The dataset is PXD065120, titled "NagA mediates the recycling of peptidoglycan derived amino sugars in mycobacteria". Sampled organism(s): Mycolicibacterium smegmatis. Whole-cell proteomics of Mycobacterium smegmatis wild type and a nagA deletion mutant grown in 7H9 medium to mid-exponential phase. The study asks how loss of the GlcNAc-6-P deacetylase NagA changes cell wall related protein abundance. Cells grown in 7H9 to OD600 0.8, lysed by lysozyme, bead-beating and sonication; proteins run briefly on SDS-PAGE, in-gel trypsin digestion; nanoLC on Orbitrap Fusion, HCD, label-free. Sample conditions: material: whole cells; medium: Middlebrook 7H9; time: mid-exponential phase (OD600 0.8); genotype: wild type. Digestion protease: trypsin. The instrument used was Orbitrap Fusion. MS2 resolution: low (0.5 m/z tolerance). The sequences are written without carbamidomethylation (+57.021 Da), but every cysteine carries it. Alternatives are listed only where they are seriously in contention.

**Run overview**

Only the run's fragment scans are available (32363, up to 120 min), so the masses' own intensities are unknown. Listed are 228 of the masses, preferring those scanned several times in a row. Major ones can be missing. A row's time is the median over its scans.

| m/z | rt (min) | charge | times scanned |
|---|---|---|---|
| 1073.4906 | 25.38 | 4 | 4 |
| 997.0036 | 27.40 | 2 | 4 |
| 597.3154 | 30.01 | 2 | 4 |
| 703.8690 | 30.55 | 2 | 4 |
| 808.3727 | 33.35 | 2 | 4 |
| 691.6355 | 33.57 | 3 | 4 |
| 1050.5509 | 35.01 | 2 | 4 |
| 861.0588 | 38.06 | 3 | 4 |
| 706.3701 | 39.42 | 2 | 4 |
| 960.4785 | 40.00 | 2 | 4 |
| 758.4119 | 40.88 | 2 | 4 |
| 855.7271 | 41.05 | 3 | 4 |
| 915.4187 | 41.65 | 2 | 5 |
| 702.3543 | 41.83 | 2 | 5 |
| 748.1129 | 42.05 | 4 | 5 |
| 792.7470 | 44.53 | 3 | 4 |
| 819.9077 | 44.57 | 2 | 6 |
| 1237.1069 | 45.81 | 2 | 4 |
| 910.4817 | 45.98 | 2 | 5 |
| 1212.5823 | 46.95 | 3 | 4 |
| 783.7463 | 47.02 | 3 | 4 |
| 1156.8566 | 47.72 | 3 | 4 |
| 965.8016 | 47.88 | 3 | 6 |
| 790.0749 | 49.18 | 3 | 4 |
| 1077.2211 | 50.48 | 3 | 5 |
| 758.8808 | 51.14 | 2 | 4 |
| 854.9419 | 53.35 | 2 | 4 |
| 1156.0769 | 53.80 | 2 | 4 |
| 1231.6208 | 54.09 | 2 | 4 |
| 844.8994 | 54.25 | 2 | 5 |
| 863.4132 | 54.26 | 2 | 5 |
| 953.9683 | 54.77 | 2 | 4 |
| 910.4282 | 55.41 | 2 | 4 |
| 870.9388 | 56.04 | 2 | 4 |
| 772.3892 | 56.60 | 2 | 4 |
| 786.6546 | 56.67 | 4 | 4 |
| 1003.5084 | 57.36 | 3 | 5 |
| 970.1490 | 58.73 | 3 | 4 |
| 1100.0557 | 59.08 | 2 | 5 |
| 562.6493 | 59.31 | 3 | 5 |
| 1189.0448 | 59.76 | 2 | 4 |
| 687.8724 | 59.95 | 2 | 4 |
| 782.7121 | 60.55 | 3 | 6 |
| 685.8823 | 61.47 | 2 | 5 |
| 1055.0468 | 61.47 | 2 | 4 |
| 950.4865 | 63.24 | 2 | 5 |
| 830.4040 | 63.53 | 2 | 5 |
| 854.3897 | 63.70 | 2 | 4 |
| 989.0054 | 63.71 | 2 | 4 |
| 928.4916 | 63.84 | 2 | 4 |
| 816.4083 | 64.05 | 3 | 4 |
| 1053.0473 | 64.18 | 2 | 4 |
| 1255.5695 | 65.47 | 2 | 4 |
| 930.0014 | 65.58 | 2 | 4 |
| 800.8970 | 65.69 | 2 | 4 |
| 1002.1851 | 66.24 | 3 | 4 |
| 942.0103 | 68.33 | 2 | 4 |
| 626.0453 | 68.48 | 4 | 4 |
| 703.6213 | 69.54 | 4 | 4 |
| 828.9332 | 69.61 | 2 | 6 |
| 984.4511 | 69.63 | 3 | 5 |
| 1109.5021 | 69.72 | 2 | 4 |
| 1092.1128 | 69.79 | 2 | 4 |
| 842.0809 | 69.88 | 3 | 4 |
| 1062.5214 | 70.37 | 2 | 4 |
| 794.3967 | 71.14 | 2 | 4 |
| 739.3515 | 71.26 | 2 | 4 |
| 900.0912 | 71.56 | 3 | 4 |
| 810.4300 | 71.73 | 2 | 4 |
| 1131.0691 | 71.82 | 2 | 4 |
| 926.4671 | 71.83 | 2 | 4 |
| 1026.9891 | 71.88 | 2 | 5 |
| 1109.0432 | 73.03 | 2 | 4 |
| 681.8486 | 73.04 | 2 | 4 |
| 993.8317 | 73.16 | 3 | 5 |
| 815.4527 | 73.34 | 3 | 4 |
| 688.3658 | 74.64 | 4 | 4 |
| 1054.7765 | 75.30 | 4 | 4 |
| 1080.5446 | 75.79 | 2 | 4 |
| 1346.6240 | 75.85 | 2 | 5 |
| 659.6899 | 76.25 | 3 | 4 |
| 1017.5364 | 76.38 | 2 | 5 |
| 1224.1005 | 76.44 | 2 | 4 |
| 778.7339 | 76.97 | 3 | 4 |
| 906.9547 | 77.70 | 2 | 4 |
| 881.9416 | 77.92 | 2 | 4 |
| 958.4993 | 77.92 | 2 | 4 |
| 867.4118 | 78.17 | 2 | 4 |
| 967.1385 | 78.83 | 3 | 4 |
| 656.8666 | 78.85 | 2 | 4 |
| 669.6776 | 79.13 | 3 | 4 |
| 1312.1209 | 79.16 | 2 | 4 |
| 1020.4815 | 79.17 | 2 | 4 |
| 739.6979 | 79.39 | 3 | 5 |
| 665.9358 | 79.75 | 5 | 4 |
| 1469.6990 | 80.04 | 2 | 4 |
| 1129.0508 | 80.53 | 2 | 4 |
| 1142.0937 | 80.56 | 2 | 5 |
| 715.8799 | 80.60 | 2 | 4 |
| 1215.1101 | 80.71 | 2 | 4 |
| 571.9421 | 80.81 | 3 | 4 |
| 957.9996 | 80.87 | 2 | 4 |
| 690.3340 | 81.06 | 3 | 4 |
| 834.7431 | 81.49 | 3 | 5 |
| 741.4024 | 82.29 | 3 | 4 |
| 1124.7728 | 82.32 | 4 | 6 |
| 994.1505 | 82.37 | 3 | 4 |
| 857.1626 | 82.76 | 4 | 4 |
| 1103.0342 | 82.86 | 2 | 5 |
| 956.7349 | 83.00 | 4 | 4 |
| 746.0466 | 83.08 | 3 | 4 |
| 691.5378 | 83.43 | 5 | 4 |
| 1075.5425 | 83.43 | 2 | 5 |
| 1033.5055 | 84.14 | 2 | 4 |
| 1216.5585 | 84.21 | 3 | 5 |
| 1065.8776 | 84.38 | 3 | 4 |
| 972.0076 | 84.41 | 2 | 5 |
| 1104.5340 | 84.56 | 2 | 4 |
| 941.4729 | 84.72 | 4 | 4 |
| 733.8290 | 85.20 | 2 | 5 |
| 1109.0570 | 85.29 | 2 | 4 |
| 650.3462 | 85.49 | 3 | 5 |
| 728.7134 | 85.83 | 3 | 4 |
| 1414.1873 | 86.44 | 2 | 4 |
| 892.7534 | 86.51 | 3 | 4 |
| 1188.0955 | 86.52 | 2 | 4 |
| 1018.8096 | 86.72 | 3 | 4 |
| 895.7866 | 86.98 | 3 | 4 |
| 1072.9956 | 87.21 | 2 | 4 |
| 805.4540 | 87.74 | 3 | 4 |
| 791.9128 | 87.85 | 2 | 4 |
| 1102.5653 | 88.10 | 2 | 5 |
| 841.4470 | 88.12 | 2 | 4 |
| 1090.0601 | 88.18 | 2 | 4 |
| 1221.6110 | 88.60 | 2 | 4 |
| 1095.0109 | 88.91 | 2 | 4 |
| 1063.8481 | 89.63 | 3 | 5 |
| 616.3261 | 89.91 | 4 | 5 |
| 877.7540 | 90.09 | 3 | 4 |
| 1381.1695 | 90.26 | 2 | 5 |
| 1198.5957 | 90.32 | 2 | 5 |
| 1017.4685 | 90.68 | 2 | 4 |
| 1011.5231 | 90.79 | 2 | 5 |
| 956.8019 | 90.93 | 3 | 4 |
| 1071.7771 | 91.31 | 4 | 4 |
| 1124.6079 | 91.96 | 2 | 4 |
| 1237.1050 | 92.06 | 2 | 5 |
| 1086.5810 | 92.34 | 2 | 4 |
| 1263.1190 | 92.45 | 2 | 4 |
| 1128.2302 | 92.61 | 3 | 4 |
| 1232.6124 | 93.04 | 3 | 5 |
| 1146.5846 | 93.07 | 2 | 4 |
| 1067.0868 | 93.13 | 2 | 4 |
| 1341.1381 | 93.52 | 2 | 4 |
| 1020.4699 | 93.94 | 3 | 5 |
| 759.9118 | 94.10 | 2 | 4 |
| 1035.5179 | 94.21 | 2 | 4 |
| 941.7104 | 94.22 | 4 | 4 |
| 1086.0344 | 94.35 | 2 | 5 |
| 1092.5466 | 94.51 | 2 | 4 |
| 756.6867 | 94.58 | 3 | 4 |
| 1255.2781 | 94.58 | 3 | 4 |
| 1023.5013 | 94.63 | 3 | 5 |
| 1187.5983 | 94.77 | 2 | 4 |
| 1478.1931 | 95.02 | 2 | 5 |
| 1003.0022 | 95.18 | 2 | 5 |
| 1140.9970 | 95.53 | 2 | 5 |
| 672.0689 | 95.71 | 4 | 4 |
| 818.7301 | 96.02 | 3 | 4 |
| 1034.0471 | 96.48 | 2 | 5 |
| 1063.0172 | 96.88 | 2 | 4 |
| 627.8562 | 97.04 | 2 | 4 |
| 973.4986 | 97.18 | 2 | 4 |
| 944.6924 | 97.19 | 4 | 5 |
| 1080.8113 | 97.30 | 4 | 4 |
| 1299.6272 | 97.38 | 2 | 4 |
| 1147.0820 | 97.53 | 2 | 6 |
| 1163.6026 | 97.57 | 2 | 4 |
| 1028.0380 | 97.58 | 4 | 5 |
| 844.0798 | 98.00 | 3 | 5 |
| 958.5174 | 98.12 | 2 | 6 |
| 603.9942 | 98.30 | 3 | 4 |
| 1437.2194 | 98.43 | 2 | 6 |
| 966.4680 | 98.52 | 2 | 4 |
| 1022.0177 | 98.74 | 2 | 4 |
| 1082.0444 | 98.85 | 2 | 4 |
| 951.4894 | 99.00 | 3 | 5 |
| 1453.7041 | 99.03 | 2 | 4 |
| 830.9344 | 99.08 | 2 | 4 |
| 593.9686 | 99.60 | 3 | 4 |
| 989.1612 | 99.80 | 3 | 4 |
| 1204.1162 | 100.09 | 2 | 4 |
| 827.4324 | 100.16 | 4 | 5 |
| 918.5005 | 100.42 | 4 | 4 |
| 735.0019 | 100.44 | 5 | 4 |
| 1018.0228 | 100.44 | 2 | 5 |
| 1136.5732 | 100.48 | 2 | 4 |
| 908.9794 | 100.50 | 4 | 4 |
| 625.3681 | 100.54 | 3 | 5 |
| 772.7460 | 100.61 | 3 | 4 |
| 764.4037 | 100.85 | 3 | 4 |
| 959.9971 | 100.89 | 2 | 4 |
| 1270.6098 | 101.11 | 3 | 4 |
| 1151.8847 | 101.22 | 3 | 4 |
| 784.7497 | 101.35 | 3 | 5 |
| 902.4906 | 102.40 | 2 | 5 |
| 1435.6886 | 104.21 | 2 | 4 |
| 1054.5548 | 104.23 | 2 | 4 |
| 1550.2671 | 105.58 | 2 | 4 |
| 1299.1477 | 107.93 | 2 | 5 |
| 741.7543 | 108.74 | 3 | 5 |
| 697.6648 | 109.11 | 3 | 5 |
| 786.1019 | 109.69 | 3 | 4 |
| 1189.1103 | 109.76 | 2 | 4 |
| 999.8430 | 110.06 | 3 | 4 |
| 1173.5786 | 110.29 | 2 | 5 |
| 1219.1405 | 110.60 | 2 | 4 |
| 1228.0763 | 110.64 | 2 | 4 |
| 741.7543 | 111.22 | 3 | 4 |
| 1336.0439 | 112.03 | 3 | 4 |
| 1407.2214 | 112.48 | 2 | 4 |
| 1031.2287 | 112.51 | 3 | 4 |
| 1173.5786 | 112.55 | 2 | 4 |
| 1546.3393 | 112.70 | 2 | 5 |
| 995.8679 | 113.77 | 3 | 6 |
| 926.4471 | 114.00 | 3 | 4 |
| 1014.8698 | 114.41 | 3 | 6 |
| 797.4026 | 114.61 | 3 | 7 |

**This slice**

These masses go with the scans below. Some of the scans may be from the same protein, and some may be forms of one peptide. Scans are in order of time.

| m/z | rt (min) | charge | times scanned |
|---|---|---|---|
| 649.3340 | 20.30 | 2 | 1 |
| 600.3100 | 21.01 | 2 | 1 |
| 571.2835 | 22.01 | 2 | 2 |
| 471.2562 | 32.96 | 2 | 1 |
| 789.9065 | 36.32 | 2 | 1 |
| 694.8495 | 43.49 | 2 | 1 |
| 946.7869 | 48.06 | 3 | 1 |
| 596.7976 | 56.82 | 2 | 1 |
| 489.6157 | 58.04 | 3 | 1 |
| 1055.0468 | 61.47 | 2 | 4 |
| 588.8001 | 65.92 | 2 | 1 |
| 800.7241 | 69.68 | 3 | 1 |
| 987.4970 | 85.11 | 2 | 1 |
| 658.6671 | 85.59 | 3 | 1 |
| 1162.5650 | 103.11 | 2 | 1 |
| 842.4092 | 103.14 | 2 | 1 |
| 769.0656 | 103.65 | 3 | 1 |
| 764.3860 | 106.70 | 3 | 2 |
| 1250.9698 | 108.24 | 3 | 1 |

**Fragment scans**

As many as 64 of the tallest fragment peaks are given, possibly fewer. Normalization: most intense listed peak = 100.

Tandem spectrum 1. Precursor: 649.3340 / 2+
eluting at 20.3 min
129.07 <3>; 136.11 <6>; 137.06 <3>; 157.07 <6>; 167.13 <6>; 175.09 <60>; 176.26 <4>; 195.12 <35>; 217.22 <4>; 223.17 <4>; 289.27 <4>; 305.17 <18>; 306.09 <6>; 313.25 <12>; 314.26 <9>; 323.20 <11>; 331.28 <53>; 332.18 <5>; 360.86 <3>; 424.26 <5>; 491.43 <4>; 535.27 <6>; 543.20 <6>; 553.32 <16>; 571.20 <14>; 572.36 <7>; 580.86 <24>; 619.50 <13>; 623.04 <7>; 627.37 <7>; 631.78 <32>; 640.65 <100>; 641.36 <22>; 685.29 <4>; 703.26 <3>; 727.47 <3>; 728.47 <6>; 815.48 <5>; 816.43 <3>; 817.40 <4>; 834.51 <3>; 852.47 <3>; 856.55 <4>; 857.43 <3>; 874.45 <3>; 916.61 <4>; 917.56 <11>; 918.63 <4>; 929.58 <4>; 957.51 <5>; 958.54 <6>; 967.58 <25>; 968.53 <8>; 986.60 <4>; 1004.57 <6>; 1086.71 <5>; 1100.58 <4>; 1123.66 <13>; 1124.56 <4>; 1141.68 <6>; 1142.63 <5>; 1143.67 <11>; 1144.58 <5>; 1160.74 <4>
Proposed peptides:
* HGQTELSVDRR [0.99]
Source protein: Phosphoglycerate mutase (MSMEG_4305, A0R094)
Marked peaks: y1-H2O = 157.07 | a2 = 167.13 | y1 = 175.09 | b2 = 195.12 | b3-H2O = 305.17 | y2-H2O = 313.25 | b3 = 323.20 | y2 = 331.28 | b4 = 424.26 | b5-H2O = 535.27 | b5 = 553.32 | y10(2+) = 580.86 | prec-H2O(2+) = 640.65 | y6-H2O = 727.47 | y6-NH3 = 728.47 | b8-H2O = 834.51 | b8 = 852.47 | y7-H2O = 856.55 | y7 = 874.45 | y8-H2O = 957.51 | y8-NH3 = 958.54 | b9 = 967.58 | b9 13C = 968.53 | b10 = 1123.66 | b10 13C = 1124.56 | y10-NH3 = 1143.67 | y10-NH3 13C = 1144.58 | y10 = 1160.74

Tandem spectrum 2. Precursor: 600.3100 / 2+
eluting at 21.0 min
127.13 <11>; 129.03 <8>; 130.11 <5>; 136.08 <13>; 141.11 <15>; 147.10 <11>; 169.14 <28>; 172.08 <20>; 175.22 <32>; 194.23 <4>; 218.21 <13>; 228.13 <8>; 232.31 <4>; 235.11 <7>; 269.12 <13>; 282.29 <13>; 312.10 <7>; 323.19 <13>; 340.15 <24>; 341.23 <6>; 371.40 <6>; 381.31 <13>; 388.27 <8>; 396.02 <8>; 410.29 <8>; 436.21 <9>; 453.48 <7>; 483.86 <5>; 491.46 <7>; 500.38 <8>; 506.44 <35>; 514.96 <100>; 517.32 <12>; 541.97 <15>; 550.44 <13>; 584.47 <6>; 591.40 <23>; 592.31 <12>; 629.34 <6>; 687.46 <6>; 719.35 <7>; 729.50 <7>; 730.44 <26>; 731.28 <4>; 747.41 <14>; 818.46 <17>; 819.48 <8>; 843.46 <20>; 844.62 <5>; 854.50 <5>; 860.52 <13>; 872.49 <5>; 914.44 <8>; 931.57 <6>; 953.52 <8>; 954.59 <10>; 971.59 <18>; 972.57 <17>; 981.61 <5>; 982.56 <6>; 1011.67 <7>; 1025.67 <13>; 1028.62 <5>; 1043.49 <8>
Proposed peptides:
* GNPALTEEGRR [0.99]
Source protein: Phosphoglycerate mutase (MSMEG_4305, A0R094)
Marked peaks: b2 = 172.08 | y1 = 175.22 | b3 = 269.12 | a4 = 312.10 | b4-NH3 = 323.19 | b4 = 340.15 | y3 = 388.27 | b5-NH3 = 436.21 | y4-NH3 = 500.38 | y9(2+) = 514.96 | y4 = 517.32 | prec-H2O(2+) = 591.40 | y5-NH3 = 629.34 | y6-H2O = 729.50 | y6 = 747.41 | y7-NH3 = 843.46 | y7-NH3 13C = 844.62 | y7 = 860.52 | y8 = 931.57 | b10 = 1025.67 | y9 = 1028.62

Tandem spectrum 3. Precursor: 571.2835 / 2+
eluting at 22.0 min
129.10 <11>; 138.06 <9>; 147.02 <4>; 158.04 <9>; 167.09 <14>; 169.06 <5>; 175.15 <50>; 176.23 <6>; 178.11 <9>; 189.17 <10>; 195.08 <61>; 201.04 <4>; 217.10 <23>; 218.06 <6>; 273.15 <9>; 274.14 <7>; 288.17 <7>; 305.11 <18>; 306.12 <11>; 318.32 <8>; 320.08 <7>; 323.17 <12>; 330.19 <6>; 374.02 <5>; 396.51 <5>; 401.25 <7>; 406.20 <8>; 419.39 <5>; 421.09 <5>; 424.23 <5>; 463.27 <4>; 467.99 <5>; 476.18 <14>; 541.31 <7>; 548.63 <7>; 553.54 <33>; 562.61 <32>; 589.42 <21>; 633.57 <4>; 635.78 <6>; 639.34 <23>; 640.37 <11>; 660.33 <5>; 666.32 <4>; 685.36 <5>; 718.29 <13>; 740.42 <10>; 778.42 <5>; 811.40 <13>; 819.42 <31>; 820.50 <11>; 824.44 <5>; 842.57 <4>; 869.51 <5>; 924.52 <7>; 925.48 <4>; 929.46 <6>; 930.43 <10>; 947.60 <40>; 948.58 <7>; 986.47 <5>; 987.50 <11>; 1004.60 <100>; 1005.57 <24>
Relative to scan 1, this peptide measures about 156.10 Da lighter. The peaks in common include scan 1's b2, b3, b4, b5 and y1. Shifted by that mass: scan 1's y7 to 718.29 (y6 here), y10 to 1004.60 (y9 here).
Proposed peptides:
* HGQTELSVDR [0.99]
Source protein: Phosphoglycerate mutase (MSMEG_4305, A0R094)
Marked peaks: y1-NH3 = 158.04 | a2 = 167.09 | y1 = 175.15 | b2 = 195.08 | y2-NH3 = 273.15 | b3-H2O = 305.11 | b3 = 323.17 | b4-H2O = 406.20 | b4 = 424.23 | y4 = 476.18 | b5 = 553.54 | prec-H2O(2+) = 562.61 | y5 = 589.42 | b6 = 666.32 | y6 = 718.29 | y7 = 819.42 | y7 13C = 820.50 | a8 = 824.44 | y8-H2O = 929.46 | y8-NH3 = 930.43 | y8 = 947.60 | y8 13C = 948.58 | y9-H2O = 986.47 | y9-NH3 = 987.50 | y9 = 1004.60 | y9 13C = 1005.57

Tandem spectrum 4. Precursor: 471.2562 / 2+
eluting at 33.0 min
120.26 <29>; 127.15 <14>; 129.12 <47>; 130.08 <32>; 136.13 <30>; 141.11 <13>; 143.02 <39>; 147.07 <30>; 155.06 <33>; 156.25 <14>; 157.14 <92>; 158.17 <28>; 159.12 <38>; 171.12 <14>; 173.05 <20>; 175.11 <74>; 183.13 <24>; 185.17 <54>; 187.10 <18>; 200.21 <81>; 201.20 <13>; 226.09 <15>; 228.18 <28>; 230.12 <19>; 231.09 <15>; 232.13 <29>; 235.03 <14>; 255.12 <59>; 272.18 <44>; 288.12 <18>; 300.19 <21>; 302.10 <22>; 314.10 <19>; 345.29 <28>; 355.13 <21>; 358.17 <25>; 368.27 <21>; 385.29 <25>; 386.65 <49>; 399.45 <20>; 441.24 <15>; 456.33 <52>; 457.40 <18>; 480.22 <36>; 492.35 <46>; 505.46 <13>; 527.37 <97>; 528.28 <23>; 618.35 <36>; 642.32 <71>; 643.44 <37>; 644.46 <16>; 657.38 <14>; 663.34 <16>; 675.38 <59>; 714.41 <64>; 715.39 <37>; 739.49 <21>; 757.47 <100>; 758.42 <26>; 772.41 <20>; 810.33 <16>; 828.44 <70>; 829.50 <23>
Proposed peptides:
* LADDAALPR [0.99]
Source protein: Amidohydrolase 3 (MSMEI_3771, I7GCB4)
Marked peaks: a2 or y1-H2O = 157.14 | y1 = 175.11 | b2 = 185.17 | y2 or a3 = 272.18 | b3 = 300.19 | y3-NH3 = 368.27 | y3 = 385.29 | y4 = 456.33 | y4 13C = 457.40 | y5 = 527.37 | y5 13C = 528.28 | y6 = 642.32 | y6 13C = 643.44 | y7 = 757.47 | y7 13C = 758.42 | y8 = 828.44 | y8 13C = 829.50

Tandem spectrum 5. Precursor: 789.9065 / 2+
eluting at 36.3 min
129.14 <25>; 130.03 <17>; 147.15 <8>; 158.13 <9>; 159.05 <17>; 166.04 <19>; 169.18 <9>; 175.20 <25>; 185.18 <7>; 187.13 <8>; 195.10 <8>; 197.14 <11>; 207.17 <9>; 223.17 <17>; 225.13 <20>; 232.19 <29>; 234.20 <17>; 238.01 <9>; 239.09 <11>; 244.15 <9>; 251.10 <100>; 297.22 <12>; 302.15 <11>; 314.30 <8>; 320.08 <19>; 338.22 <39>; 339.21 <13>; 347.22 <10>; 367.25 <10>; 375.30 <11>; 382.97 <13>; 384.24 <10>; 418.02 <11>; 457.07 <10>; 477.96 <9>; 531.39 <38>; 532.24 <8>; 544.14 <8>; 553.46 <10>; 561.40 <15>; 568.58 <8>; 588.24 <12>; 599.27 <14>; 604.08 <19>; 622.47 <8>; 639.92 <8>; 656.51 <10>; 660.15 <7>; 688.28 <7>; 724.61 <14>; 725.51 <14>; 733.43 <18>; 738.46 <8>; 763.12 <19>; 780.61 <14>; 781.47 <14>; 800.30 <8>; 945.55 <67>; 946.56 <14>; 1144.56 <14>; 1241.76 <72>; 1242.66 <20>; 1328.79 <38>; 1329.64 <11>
Proposed peptides:
* IHSPAQPDATAMAIR [0.99]
Source protein: Amidohydrolase 3 (MSMEI_3771, I7GCB4)
Marked peaks: y1-NH3 = 158.13 | y1 = 175.20 | a2 = 223.17 | b2 = 251.10 | b3 = 338.22 | y7(2+) = 367.25 | y5 = 561.40 | y7 = 733.43 | y9 = 945.55 | y9 13C = 946.56 | y11 = 1144.56 | y12 = 1241.76 | y12 13C = 1242.66 | y13 = 1328.79 | y13 13C = 1329.64

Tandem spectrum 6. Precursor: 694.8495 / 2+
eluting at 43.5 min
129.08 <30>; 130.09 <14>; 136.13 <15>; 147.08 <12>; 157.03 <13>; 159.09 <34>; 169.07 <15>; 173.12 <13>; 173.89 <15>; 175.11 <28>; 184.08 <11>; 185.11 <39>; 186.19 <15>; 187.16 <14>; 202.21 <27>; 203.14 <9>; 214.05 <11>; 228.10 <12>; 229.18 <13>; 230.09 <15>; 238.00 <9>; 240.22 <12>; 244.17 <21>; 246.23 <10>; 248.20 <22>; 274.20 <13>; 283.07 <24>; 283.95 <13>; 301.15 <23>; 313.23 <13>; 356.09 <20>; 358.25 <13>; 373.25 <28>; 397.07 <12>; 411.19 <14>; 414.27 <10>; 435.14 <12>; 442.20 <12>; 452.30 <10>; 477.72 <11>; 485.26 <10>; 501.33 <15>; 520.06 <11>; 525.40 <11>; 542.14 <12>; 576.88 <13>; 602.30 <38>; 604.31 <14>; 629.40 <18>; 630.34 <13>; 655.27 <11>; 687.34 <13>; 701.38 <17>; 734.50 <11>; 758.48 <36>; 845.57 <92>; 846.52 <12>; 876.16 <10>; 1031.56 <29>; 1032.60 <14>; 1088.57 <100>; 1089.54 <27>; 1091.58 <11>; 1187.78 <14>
Proposed peptides:
* NSVGWSGVTGAPTR [0.99]
Source protein: Phosphoglycerate mutase (MSMEG_4305, A0R094)
Marked peaks: W immonium = 159.09 | y1 = 175.11 | b2-H2O = 184.08 | b2-NH3 = 185.11 | b2 = 202.21 | b3-H2O = 283.07 | b3 = 301.15 | b4 = 358.25 | y3 = 373.25 | y5 = 501.33 | y6 = 602.30 | y7 = 701.38 | y8 = 758.48 | y9 = 845.57 | y9 13C = 846.52 | y10 = 1031.56 | y10 13C = 1032.60 | y11 = 1088.57 | y11 13C = 1089.54 | y12 = 1187.78

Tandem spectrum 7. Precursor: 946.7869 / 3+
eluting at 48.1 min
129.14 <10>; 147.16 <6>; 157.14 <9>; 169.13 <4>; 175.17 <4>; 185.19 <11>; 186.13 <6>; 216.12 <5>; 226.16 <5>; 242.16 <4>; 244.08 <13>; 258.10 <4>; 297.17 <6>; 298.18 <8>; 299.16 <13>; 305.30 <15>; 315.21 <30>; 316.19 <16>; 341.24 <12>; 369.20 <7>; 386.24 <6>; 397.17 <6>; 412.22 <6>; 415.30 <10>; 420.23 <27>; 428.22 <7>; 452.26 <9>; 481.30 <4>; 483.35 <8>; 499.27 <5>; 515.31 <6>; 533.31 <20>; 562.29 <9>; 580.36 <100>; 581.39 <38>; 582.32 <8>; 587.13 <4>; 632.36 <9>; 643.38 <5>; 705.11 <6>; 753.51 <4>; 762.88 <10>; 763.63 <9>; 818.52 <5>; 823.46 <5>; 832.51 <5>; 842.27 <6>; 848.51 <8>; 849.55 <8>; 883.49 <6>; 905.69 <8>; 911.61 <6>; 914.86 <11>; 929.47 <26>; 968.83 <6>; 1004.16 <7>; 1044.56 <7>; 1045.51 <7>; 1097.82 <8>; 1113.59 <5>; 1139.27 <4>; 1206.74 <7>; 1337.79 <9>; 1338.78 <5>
Proposed peptides:
* LANEAM[Oxidation]DAAAGIAVPDKASESDDPPAPAK [0.90]
Source protein: Phosphoglycerate mutase (MSMEG_4305, A0R094)
Marked peaks: y1-H2O = 129.14 | y1 = 147.16 | a2 = 157.14 | b2 = 185.19 | y5(2+) = 242.16 | y3-H2O = 297.17 | y3-NH3 = 298.18 | b3 = 299.16 | y3 = 315.21 | y4-NH3 = 369.20 | y4 = 386.24 | b4 = 428.22 | b9(2+) = 452.26 | b5-H2O = 481.30 | y5 = 483.35 | b5 = 499.27 | y6-H2O = 562.29 | y6 = 580.36 | y6 13C = 581.39 | y15(2+) = 762.88 | b8 = 832.51 | y20(2+) = 968.83 | y21(2+) = 1004.16 | y11 = 1113.59 | b28-H2O(2+) = 1337.79

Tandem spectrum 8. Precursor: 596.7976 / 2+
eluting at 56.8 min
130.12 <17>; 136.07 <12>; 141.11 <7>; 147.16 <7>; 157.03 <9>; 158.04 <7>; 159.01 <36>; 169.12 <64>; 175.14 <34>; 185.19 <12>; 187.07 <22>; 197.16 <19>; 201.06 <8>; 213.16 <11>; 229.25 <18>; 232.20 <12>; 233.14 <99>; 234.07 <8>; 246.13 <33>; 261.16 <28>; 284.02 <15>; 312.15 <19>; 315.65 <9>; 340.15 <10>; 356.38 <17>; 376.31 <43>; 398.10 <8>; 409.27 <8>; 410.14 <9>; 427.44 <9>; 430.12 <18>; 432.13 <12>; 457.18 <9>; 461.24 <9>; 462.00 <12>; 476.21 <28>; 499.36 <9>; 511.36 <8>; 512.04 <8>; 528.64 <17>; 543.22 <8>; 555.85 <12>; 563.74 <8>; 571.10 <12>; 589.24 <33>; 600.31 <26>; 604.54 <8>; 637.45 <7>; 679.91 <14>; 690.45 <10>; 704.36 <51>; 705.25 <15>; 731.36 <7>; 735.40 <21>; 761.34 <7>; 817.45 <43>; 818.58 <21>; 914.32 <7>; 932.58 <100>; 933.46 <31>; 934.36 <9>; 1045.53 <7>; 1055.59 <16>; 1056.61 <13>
Proposed peptides:
* M[Oxidation]IDIDLTEAR [0.99]
Source protein: Uncharacterized protein (MSMEI_6244, I7FMW9)
Marked peaks: y1-H2O = 157.03 | y1 = 175.14 | a2 = 233.14 | y2 = 246.13 | b2 = 261.16 | b3 = 376.31 | y7(2+) = 409.27 | a4 = 461.24 | y4 = 476.21 | y5 = 589.24 | y6 = 704.36 | y6 13C = 705.25 | y7 = 817.45 | y7 13C = 818.58 | y8 = 932.58 | y8 13C = 933.46 | y9 = 1045.53

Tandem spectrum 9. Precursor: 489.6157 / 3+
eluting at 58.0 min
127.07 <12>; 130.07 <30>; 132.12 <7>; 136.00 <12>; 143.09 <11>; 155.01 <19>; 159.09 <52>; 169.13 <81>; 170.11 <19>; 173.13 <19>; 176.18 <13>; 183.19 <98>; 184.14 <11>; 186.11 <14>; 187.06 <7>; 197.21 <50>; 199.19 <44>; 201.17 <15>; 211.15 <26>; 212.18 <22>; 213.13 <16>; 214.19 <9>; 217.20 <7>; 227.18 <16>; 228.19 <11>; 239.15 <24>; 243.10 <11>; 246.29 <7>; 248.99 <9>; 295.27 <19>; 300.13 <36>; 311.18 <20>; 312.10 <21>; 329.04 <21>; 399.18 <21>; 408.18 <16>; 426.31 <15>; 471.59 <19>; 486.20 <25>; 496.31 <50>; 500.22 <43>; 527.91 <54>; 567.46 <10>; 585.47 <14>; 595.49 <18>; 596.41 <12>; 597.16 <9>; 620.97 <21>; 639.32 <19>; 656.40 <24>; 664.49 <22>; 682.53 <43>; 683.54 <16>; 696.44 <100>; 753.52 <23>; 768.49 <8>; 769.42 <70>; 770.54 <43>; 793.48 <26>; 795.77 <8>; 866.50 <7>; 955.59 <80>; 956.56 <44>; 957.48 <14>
Proposed peptides:
* ILADLGVEPDRLR [0.99]
Source protein: protein-tyrosine-phosphatase (MSMEG_4309, A0R098)
Marked peaks: a2 = 199.19 | b2 = 227.18 | y3-H2O = 426.31 | y8(2+) = 471.59 | y9(2+) = 527.91 | y10(2+) = 585.47 | y11(2+) = 620.97 | y5-NH3 = 639.32 | y5 = 656.40 | b7 = 682.53 | b7 13C = 683.54 | b8-H2O = 793.48 | y7-H2O = 866.50

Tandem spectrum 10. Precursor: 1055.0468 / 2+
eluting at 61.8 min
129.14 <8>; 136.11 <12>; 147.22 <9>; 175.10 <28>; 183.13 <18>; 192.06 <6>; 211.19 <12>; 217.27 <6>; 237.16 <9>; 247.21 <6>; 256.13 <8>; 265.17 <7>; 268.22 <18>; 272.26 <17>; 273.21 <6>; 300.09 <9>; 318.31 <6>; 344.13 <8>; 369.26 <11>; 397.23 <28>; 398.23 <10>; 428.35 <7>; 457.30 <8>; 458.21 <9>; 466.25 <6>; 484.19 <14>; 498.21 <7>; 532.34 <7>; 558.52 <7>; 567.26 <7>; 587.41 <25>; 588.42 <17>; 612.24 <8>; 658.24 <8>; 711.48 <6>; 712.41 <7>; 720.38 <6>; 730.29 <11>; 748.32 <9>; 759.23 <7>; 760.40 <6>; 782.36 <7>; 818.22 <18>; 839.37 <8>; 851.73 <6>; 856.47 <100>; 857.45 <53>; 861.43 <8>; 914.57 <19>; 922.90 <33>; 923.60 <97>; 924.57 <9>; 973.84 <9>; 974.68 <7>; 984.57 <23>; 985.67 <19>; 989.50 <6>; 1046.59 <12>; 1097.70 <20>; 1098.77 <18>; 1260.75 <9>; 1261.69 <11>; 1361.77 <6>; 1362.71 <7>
Proposed peptides:
* YTPLGESTYLKPGDEAIVR [0.99]
Source protein: Uncharacterized protein (MSMEI_6244, I7FMW9)
Marked peaks: y1 = 175.10 | a2 = 237.16 | b2-H2O = 247.21 | y2-H2O = 256.13 | b2 = 265.17 | b3-H2O = 344.13 | y3-H2O = 369.26 | b4-H2O = 457.30 | y4 or b4-NH3 = 458.21 | b5 = 532.34 | y5 = 587.41 | a7 = 720.38 | b7-H2O = 730.29 | b7 = 748.32 | y15(2+) = 818.22 | y8-NH3 = 839.37 | y8 = 856.47 | y8 13C = 857.45 | y17(2+) = 922.90 | y18(2+) = 973.84 | y9 = 984.57 | y10 = 1097.70 | y11 = 1260.75 | y12 = 1361.77 | y12 13C = 1362.71

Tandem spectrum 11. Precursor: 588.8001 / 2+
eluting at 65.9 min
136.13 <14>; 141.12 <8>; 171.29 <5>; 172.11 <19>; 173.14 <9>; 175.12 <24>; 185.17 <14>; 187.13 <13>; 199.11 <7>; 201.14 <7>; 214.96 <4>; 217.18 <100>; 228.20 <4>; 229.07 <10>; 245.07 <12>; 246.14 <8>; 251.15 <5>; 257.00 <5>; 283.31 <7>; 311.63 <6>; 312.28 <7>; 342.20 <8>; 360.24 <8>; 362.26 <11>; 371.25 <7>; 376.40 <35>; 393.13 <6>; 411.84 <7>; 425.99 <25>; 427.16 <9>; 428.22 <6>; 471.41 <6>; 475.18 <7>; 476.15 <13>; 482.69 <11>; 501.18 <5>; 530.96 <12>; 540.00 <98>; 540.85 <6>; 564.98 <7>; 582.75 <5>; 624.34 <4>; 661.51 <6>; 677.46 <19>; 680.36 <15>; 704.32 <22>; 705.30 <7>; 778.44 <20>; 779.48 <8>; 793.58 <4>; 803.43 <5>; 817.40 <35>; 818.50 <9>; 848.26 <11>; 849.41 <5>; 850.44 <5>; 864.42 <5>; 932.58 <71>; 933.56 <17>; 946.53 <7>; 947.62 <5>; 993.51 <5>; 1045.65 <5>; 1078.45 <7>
Relative to scan 8, the neutral mass is about 15.99 Da lighter. Recurring here: that scan's y1, y2, y4, y6, y7, y8 and y9. Shifted by that mass: scan 8's b2 to 245.07, b3 to 360.24.
Proposed peptides:
* MIDIDLTEAR [0.99]
Source protein: Uncharacterized protein (MSMEI_6244, I7FMW9)
Marked peaks: y1 = 175.12 | a2 = 217.18 | y2-NH3 = 229.07 | b2 = 245.07 | y2 = 246.14 | b3-H2O = 342.20 | b3 = 360.24 | y4 = 476.15 | y6 = 704.32 | y6 13C = 705.30 | y7 = 817.40 | y7 13C = 818.50 | y8 = 932.58 | y8 13C = 933.56 | y9 = 1045.65

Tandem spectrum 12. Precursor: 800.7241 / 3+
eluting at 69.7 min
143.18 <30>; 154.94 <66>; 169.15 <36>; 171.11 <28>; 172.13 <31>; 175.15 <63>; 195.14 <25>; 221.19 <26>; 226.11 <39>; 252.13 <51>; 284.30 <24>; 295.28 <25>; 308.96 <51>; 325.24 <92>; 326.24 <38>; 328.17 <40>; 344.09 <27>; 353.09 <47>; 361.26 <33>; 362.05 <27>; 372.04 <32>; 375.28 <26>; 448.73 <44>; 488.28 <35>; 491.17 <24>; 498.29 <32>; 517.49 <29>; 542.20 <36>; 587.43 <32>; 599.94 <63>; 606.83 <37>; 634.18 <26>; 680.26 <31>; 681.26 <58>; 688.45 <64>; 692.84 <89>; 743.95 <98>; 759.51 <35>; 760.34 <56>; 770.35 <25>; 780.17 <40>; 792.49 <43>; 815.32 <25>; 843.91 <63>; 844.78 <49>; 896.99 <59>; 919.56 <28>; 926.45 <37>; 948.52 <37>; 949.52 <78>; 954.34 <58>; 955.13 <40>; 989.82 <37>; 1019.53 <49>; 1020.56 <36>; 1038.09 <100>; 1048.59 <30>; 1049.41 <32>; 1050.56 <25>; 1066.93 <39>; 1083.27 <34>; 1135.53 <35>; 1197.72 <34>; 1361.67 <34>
Proposed peptides:
* GNPGPAGYGAVVYDADHATVLAER [0.99]
Source protein: Phosphoglycerate mutase (MSMEG_4305, A0R094)
Marked peaks: b2 = 172.13 | y1 = 175.15 | y3 = 375.28 | y4 = 488.28 | y5 = 587.43 | y12(2+) = 681.26 | y6 = 688.45 | y22(3+) or b16-H2O(2+) = 743.95 | y7 = 759.51 | y14(2+) = 780.17 | y15(2+) = 815.32 | y16(2+) = 843.91 | y18(2+) = 954.34 | y19(2+) = 989.82 | y20(2+) = 1038.09 | b22(2+) = 1049.41 | y21(2+) = 1066.93 | y11 = 1197.72

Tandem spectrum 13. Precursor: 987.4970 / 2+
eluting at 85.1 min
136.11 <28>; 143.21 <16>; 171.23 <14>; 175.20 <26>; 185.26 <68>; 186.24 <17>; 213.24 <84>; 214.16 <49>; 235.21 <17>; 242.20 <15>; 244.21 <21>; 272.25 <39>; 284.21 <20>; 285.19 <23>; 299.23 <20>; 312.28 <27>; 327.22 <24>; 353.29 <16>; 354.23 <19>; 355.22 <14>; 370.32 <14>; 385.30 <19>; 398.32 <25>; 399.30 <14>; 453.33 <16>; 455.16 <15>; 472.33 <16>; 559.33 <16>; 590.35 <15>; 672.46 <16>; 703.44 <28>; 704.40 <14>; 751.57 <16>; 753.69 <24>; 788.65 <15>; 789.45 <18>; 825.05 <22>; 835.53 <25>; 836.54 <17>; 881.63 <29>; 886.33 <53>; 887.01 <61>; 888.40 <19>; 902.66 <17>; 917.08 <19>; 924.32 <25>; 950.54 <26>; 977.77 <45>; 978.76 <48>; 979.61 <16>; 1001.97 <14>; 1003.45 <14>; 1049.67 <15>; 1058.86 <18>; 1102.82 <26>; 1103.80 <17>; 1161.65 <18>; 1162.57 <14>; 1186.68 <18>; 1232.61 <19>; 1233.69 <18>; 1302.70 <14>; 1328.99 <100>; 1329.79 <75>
Proposed peptides:
* AAALAAGFDHVDYTWIPR [0.99]
Source protein: Phosphoglycerate mutase (MSMEG_4305, A0R094)
Marked peaks: Y immonium = 136.11 | b2 = 143.21 | y1 = 175.20 | y2 = 272.25 | a4 = 299.23 | b4 = 327.22 | a5 = 370.32 | y3 = 385.30 | b5 = 398.32 | y5 = 672.46 | y12(2+) = 753.69 | y6 = 835.53 | y6 13C = 836.54 | y7 = 950.54 | prec-H2O(2+) = 978.76 | y8 = 1049.67 | y9 = 1186.68 | b13 = 1302.70

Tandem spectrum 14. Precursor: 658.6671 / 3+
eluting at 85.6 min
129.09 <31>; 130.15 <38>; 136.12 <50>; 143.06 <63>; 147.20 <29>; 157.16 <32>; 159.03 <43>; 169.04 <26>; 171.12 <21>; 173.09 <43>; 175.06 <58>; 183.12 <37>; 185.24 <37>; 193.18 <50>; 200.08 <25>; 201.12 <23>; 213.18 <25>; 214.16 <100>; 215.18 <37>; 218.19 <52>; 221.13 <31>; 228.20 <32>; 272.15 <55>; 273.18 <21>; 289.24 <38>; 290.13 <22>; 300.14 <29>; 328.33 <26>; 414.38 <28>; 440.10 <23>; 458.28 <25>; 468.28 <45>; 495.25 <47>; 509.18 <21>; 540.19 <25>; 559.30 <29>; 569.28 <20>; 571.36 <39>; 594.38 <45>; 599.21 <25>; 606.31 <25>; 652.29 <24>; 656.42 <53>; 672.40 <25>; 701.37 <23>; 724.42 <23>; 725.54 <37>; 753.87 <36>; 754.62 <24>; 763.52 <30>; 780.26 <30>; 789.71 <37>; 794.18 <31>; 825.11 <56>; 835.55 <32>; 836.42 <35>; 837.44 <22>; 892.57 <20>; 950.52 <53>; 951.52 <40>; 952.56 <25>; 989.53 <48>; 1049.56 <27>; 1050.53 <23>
Same neutral mass as scan 13, at another charge and at about the same time. The peaks in common include that scan's b2, y1, y2, y5, y6, y7 and y8.
Proposed peptides:
* AAALAAGFDHVDYTWIPR [0.99]
Source protein: Phosphoglycerate mutase (MSMEG_4305, A0R094)
Marked peaks: Y immonium = 136.12 | b2 = 143.06 | y1-H2O = 157.16 | W immonium = 159.03 | y1 = 175.06 | y3(2+) = 193.18 | b3 = 214.16 | y2 = 272.15 | y4 = 571.36 | b13(2+) = 652.29 | y5 = 672.40 | y6 = 835.55 | y7 = 950.52 | y7 13C = 951.52 | y8 = 1049.56

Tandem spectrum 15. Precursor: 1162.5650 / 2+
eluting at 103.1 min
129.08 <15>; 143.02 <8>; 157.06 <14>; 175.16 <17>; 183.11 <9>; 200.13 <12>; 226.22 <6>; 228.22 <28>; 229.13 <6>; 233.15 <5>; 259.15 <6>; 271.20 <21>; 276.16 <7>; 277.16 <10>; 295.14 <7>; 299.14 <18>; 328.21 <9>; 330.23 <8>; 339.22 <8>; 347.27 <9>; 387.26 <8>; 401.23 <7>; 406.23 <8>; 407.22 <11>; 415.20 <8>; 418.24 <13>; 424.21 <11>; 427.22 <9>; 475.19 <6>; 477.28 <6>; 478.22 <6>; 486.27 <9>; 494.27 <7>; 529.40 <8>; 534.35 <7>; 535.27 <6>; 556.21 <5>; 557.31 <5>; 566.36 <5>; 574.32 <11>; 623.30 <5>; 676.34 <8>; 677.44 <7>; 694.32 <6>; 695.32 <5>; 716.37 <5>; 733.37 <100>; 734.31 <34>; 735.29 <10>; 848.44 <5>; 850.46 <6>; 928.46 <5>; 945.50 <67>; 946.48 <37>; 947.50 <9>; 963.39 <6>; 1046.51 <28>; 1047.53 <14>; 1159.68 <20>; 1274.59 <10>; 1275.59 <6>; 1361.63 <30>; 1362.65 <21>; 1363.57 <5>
Proposed peptides:
* GVAAQFFEISDLTPDGPTATMR [0.99]
Source protein: Uncharacterized protein (MSMEI_6244, I7FMW9)
Marked peaks: a2 = 129.08 | b2 = 157.06 | y1 = 175.16 | a3 = 200.13 | b3 = 228.22 | a4 = 271.20 | b4 = 299.14 | y3 = 407.22 | b5 = 427.22 | y4 = 478.22 | b6-H2O = 556.21 | b6 = 574.32 | y6 = 676.34 | y7-NH3 = 716.37 | y7 = 733.37 | y7 13C = 734.31 | y8 = 848.44 | b8 = 850.46 | y9-NH3 = 928.46 | y9 = 945.50 | y9 13C = 946.48 | b9 = 963.39 | y10 = 1046.51 | y10 13C = 1047.53 | y11 = 1159.68 | y12 = 1274.59 | y12 13C = 1275.59 | y13 = 1361.63

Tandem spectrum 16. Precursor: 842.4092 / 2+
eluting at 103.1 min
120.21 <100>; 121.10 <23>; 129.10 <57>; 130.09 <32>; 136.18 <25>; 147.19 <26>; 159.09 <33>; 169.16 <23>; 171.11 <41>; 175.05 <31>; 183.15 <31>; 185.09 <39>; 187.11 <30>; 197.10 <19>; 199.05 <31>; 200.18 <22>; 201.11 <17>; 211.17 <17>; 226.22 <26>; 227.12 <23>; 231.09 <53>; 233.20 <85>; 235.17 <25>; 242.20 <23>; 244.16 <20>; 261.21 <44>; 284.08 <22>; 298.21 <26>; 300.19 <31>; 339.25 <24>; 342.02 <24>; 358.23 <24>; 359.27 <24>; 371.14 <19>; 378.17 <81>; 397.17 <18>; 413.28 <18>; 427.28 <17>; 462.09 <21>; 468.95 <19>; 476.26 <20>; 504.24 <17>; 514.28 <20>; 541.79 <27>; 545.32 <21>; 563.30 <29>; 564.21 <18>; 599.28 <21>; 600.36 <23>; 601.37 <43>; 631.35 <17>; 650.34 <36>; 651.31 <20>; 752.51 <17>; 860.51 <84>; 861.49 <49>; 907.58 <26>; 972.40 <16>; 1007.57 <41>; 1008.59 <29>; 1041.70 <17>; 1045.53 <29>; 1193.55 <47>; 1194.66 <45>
Proposed peptides:
* DDFLGEFPLSSESIK [0.99]
Source protein: Uncharacterized protein (MSMEI_6244, I7FMW9)
Marked peaks: F immonium = 120.21 | y1-H2O = 129.10 | y1 = 147.19 | b2 = 231.09 | y2-H2O = 242.20 | b3 = 378.17 | y4 = 476.26 | y9(2+) = 504.24 | y5-H2O = 545.32 | y5 = 563.30 | y6 = 650.34 | y6 13C = 651.31 | y8 = 860.51 | y8 13C = 861.49 | y9 = 1007.57 | y9 13C = 1008.59 | y11 = 1193.55 | y11 13C = 1194.66

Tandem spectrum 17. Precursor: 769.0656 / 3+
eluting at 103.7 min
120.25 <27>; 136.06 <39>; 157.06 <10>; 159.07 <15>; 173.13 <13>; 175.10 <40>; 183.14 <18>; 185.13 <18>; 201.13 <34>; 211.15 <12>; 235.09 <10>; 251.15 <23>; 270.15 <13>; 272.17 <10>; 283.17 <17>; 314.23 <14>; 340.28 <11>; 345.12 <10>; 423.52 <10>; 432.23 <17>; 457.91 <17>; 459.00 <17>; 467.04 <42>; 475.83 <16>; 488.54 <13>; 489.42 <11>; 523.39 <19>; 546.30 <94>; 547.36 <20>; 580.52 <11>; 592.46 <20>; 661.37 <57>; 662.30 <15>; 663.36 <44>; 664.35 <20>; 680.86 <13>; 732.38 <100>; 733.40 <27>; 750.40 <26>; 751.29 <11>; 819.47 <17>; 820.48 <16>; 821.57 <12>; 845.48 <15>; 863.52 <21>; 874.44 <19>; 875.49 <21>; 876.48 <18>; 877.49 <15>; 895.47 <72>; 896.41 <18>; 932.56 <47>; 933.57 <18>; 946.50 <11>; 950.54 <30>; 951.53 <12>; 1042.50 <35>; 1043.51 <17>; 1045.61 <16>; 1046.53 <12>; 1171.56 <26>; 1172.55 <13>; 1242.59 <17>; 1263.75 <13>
Proposed peptides:
* LHLDLASLSIAEFYADGGSAVR [0.99]
Source protein: Phosphoglycerate mutase (MSMEG_4305, A0R094)
Marked peaks: Y immonium = 136.06 | y3(2+) = 173.13 | y1 = 175.10 | b2 = 251.15 | y3 = 345.12 | y4 = 432.23 | b9(2+) = 475.83 | y6 = 546.30 | y6 13C = 547.36 | b5 = 592.46 | y7 = 661.37 | y7 13C = 662.30 | b6 = 663.36 | b6 13C = 664.35 | y8 = 732.38 | y8 13C = 733.40 | b7 = 750.40 | b7 13C = 751.29 | b8-H2O = 845.48 | b8 = 863.52 | y9 = 895.47 | y9 13C = 896.41 | b9-H2O = 932.56 | b9-H2O 13C = 933.57 | b9 = 950.54 | b9 13C = 951.53 | y10 = 1042.50 | y10 13C = 1043.51 | b10-H2O = 1045.61 | b10-H2O 13C = 1046.53 | y11 = 1171.56 | y11 13C = 1172.55 | y12 = 1242.59 | b12 = 1263.75

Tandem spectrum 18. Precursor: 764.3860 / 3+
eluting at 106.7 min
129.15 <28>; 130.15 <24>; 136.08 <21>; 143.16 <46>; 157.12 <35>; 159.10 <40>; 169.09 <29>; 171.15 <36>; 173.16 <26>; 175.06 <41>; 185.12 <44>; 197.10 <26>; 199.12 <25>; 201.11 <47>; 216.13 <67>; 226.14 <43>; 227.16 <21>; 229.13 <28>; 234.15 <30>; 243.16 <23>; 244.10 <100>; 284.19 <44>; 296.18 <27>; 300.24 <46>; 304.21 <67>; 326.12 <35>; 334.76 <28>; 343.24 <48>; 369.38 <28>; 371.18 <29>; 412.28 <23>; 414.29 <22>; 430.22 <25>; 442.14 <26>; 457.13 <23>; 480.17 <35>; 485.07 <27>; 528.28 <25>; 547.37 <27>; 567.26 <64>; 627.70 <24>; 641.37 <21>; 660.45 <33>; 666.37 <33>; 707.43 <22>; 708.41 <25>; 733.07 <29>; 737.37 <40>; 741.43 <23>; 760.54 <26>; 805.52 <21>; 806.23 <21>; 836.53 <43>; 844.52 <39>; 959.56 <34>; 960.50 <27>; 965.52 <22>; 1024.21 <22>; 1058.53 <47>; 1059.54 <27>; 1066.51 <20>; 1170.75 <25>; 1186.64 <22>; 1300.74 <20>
Proposed peptides:
* GLIAGLEAAAETGATEVAVSMDSK [0.99]
Source protein: Phosphoglycerate mutase (MSMEG_4305, A0R094)
Marked peaks: y1-H2O = 129.15 | a2 = 143.16 | b2 = 171.15 | y3(2+) = 175.06 | y2 = 234.15 | b3 = 284.19 | y7(2+) = 369.38 | b5 = 412.28 | y4 = 480.17 | y5 = 567.26 | y6 = 666.37 | b8-H2O = 707.43 | y7 = 737.37 | y8 = 836.53 | y9 = 965.52 | y10 = 1066.51

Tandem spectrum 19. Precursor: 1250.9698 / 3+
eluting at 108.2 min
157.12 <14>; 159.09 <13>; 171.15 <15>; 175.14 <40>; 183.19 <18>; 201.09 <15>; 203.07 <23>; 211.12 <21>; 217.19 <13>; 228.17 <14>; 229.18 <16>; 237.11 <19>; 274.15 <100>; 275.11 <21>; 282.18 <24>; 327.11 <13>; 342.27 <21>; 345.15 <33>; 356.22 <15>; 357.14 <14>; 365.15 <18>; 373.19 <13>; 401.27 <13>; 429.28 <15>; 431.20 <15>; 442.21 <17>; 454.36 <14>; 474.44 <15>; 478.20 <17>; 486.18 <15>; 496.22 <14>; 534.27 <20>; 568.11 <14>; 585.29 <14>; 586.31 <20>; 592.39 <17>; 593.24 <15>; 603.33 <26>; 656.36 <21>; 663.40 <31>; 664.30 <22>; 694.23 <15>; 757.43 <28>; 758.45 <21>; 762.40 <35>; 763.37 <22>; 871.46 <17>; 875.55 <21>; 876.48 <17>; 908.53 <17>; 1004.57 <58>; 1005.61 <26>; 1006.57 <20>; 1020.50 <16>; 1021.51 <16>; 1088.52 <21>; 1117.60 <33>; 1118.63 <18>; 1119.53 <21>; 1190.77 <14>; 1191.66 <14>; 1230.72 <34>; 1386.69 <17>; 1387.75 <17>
Proposed peptides:
* VHQLNPFALLASEGVPLAFGSDTPVTSMNPWEAVR [0.99]
Source protein: Amidohydrolase 3 (MSMEI_3771, I7GCB4)
Marked peaks: y1-H2O = 157.12 | W immonium = 159.09 | y1 = 175.14 | b3(2+) = 183.19 | b2 = 237.11 | y2 = 274.15 | y3-H2O = 327.11 | y3 = 345.15 | b3 = 365.15 | b8(2+) = 454.36 | y4 = 474.44 | b4 = 478.20 | b5 = 592.39 | y6 = 757.43 | y7 = 871.46 | b9 = 1020.50 | y20(2+) = 1088.52 | y10 = 1190.77 | y23(2+) = 1230.72 | y12 = 1386.69 | y12 13C = 1387.75

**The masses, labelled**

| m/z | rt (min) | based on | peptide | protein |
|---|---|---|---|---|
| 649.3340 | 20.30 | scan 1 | HGQTELSVDRR | Phosphoglycerate mutase (A0R094) |
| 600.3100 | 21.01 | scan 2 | GNPALTEEGRR | Phosphoglycerate mutase (A0R094) |
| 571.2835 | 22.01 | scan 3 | HGQTELSVDR | Phosphoglycerate mutase (A0R094) |
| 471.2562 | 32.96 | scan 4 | LADDAALPR | Amidohydrolase 3 (I7GCB4) |
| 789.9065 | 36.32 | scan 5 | IHSPAQPDATAMAIR | Amidohydrolase 3 (I7GCB4) |
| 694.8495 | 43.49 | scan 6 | NSVGWSGVTGAPTR | Phosphoglycerate mutase (A0R094) |
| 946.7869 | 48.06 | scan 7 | LANEAM[Oxidation]DAAAGIAVPDKASESDDPPAPAK | Phosphoglycerate mutase (A0R094) |
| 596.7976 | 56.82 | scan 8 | M[Oxidation]IDIDLTEAR | Uncharacterized protein (I7FMW9) |
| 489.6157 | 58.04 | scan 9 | ILADLGVEPDRLR | protein-tyrosine-phosphatase (A0R098) |
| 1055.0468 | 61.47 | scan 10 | YTPLGESTYLKPGDEAIVR | Uncharacterized protein (I7FMW9) |
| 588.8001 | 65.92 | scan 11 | MIDIDLTEAR | Uncharacterized protein (I7FMW9) |
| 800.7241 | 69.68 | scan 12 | GNPGPAGYGAVVYDADHATVLAER | Phosphoglycerate mutase (A0R094) |
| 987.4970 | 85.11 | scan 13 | AAALAAGFDHVDYTWIPR | Phosphoglycerate mutase (A0R094) |
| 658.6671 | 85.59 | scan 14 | AAALAAGFDHVDYTWIPR | Phosphoglycerate mutase (A0R094) |
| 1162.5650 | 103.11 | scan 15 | GVAAQFFEISDLTPDGPTATMR | Uncharacterized protein (I7FMW9) |
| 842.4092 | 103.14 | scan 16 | DDFLGEFPLSSESIK | Uncharacterized protein (I7FMW9) |
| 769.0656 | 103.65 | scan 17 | LHLDLASLSIAEFYADGGSAVR | Phosphoglycerate mutase (A0R094) |
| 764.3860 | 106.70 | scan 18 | GLIAGLEAAAETGATEVAVSMDSK | Phosphoglycerate mutase (A0R094) |
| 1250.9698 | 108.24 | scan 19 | VHQLNPFALLASEGVPLAFGSDTPVTSMNPWEAVR | Amidohydrolase 3 (I7GCB4) |

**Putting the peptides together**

- Scans 1, 2, 3, 6, 7, 12, 13, 14, 17 and 18: 9 peptides of Phosphoglycerate mutase (MSMEG_4305, A0R094). These scans cover residues 13-36, 52-75, 99-116, 125-167, 173-183, 188-198 and 336-357 of its 365 residues.
- Scans 4, 5 and 19: 3 peptides of Amidohydrolase 3 (MSMEI_3771, I7GCB4). These scans cover residues 10-24, 394-428 and 509-517 of its 530 residues.
- Scans 8, 10, 11, 15 and 16: 4 peptides of Uncharacterized protein (MSMEI_6244, I7FMW9). These scans cover residues 1-10, 56-70, 139-160 and 235-253 of its 272 residues.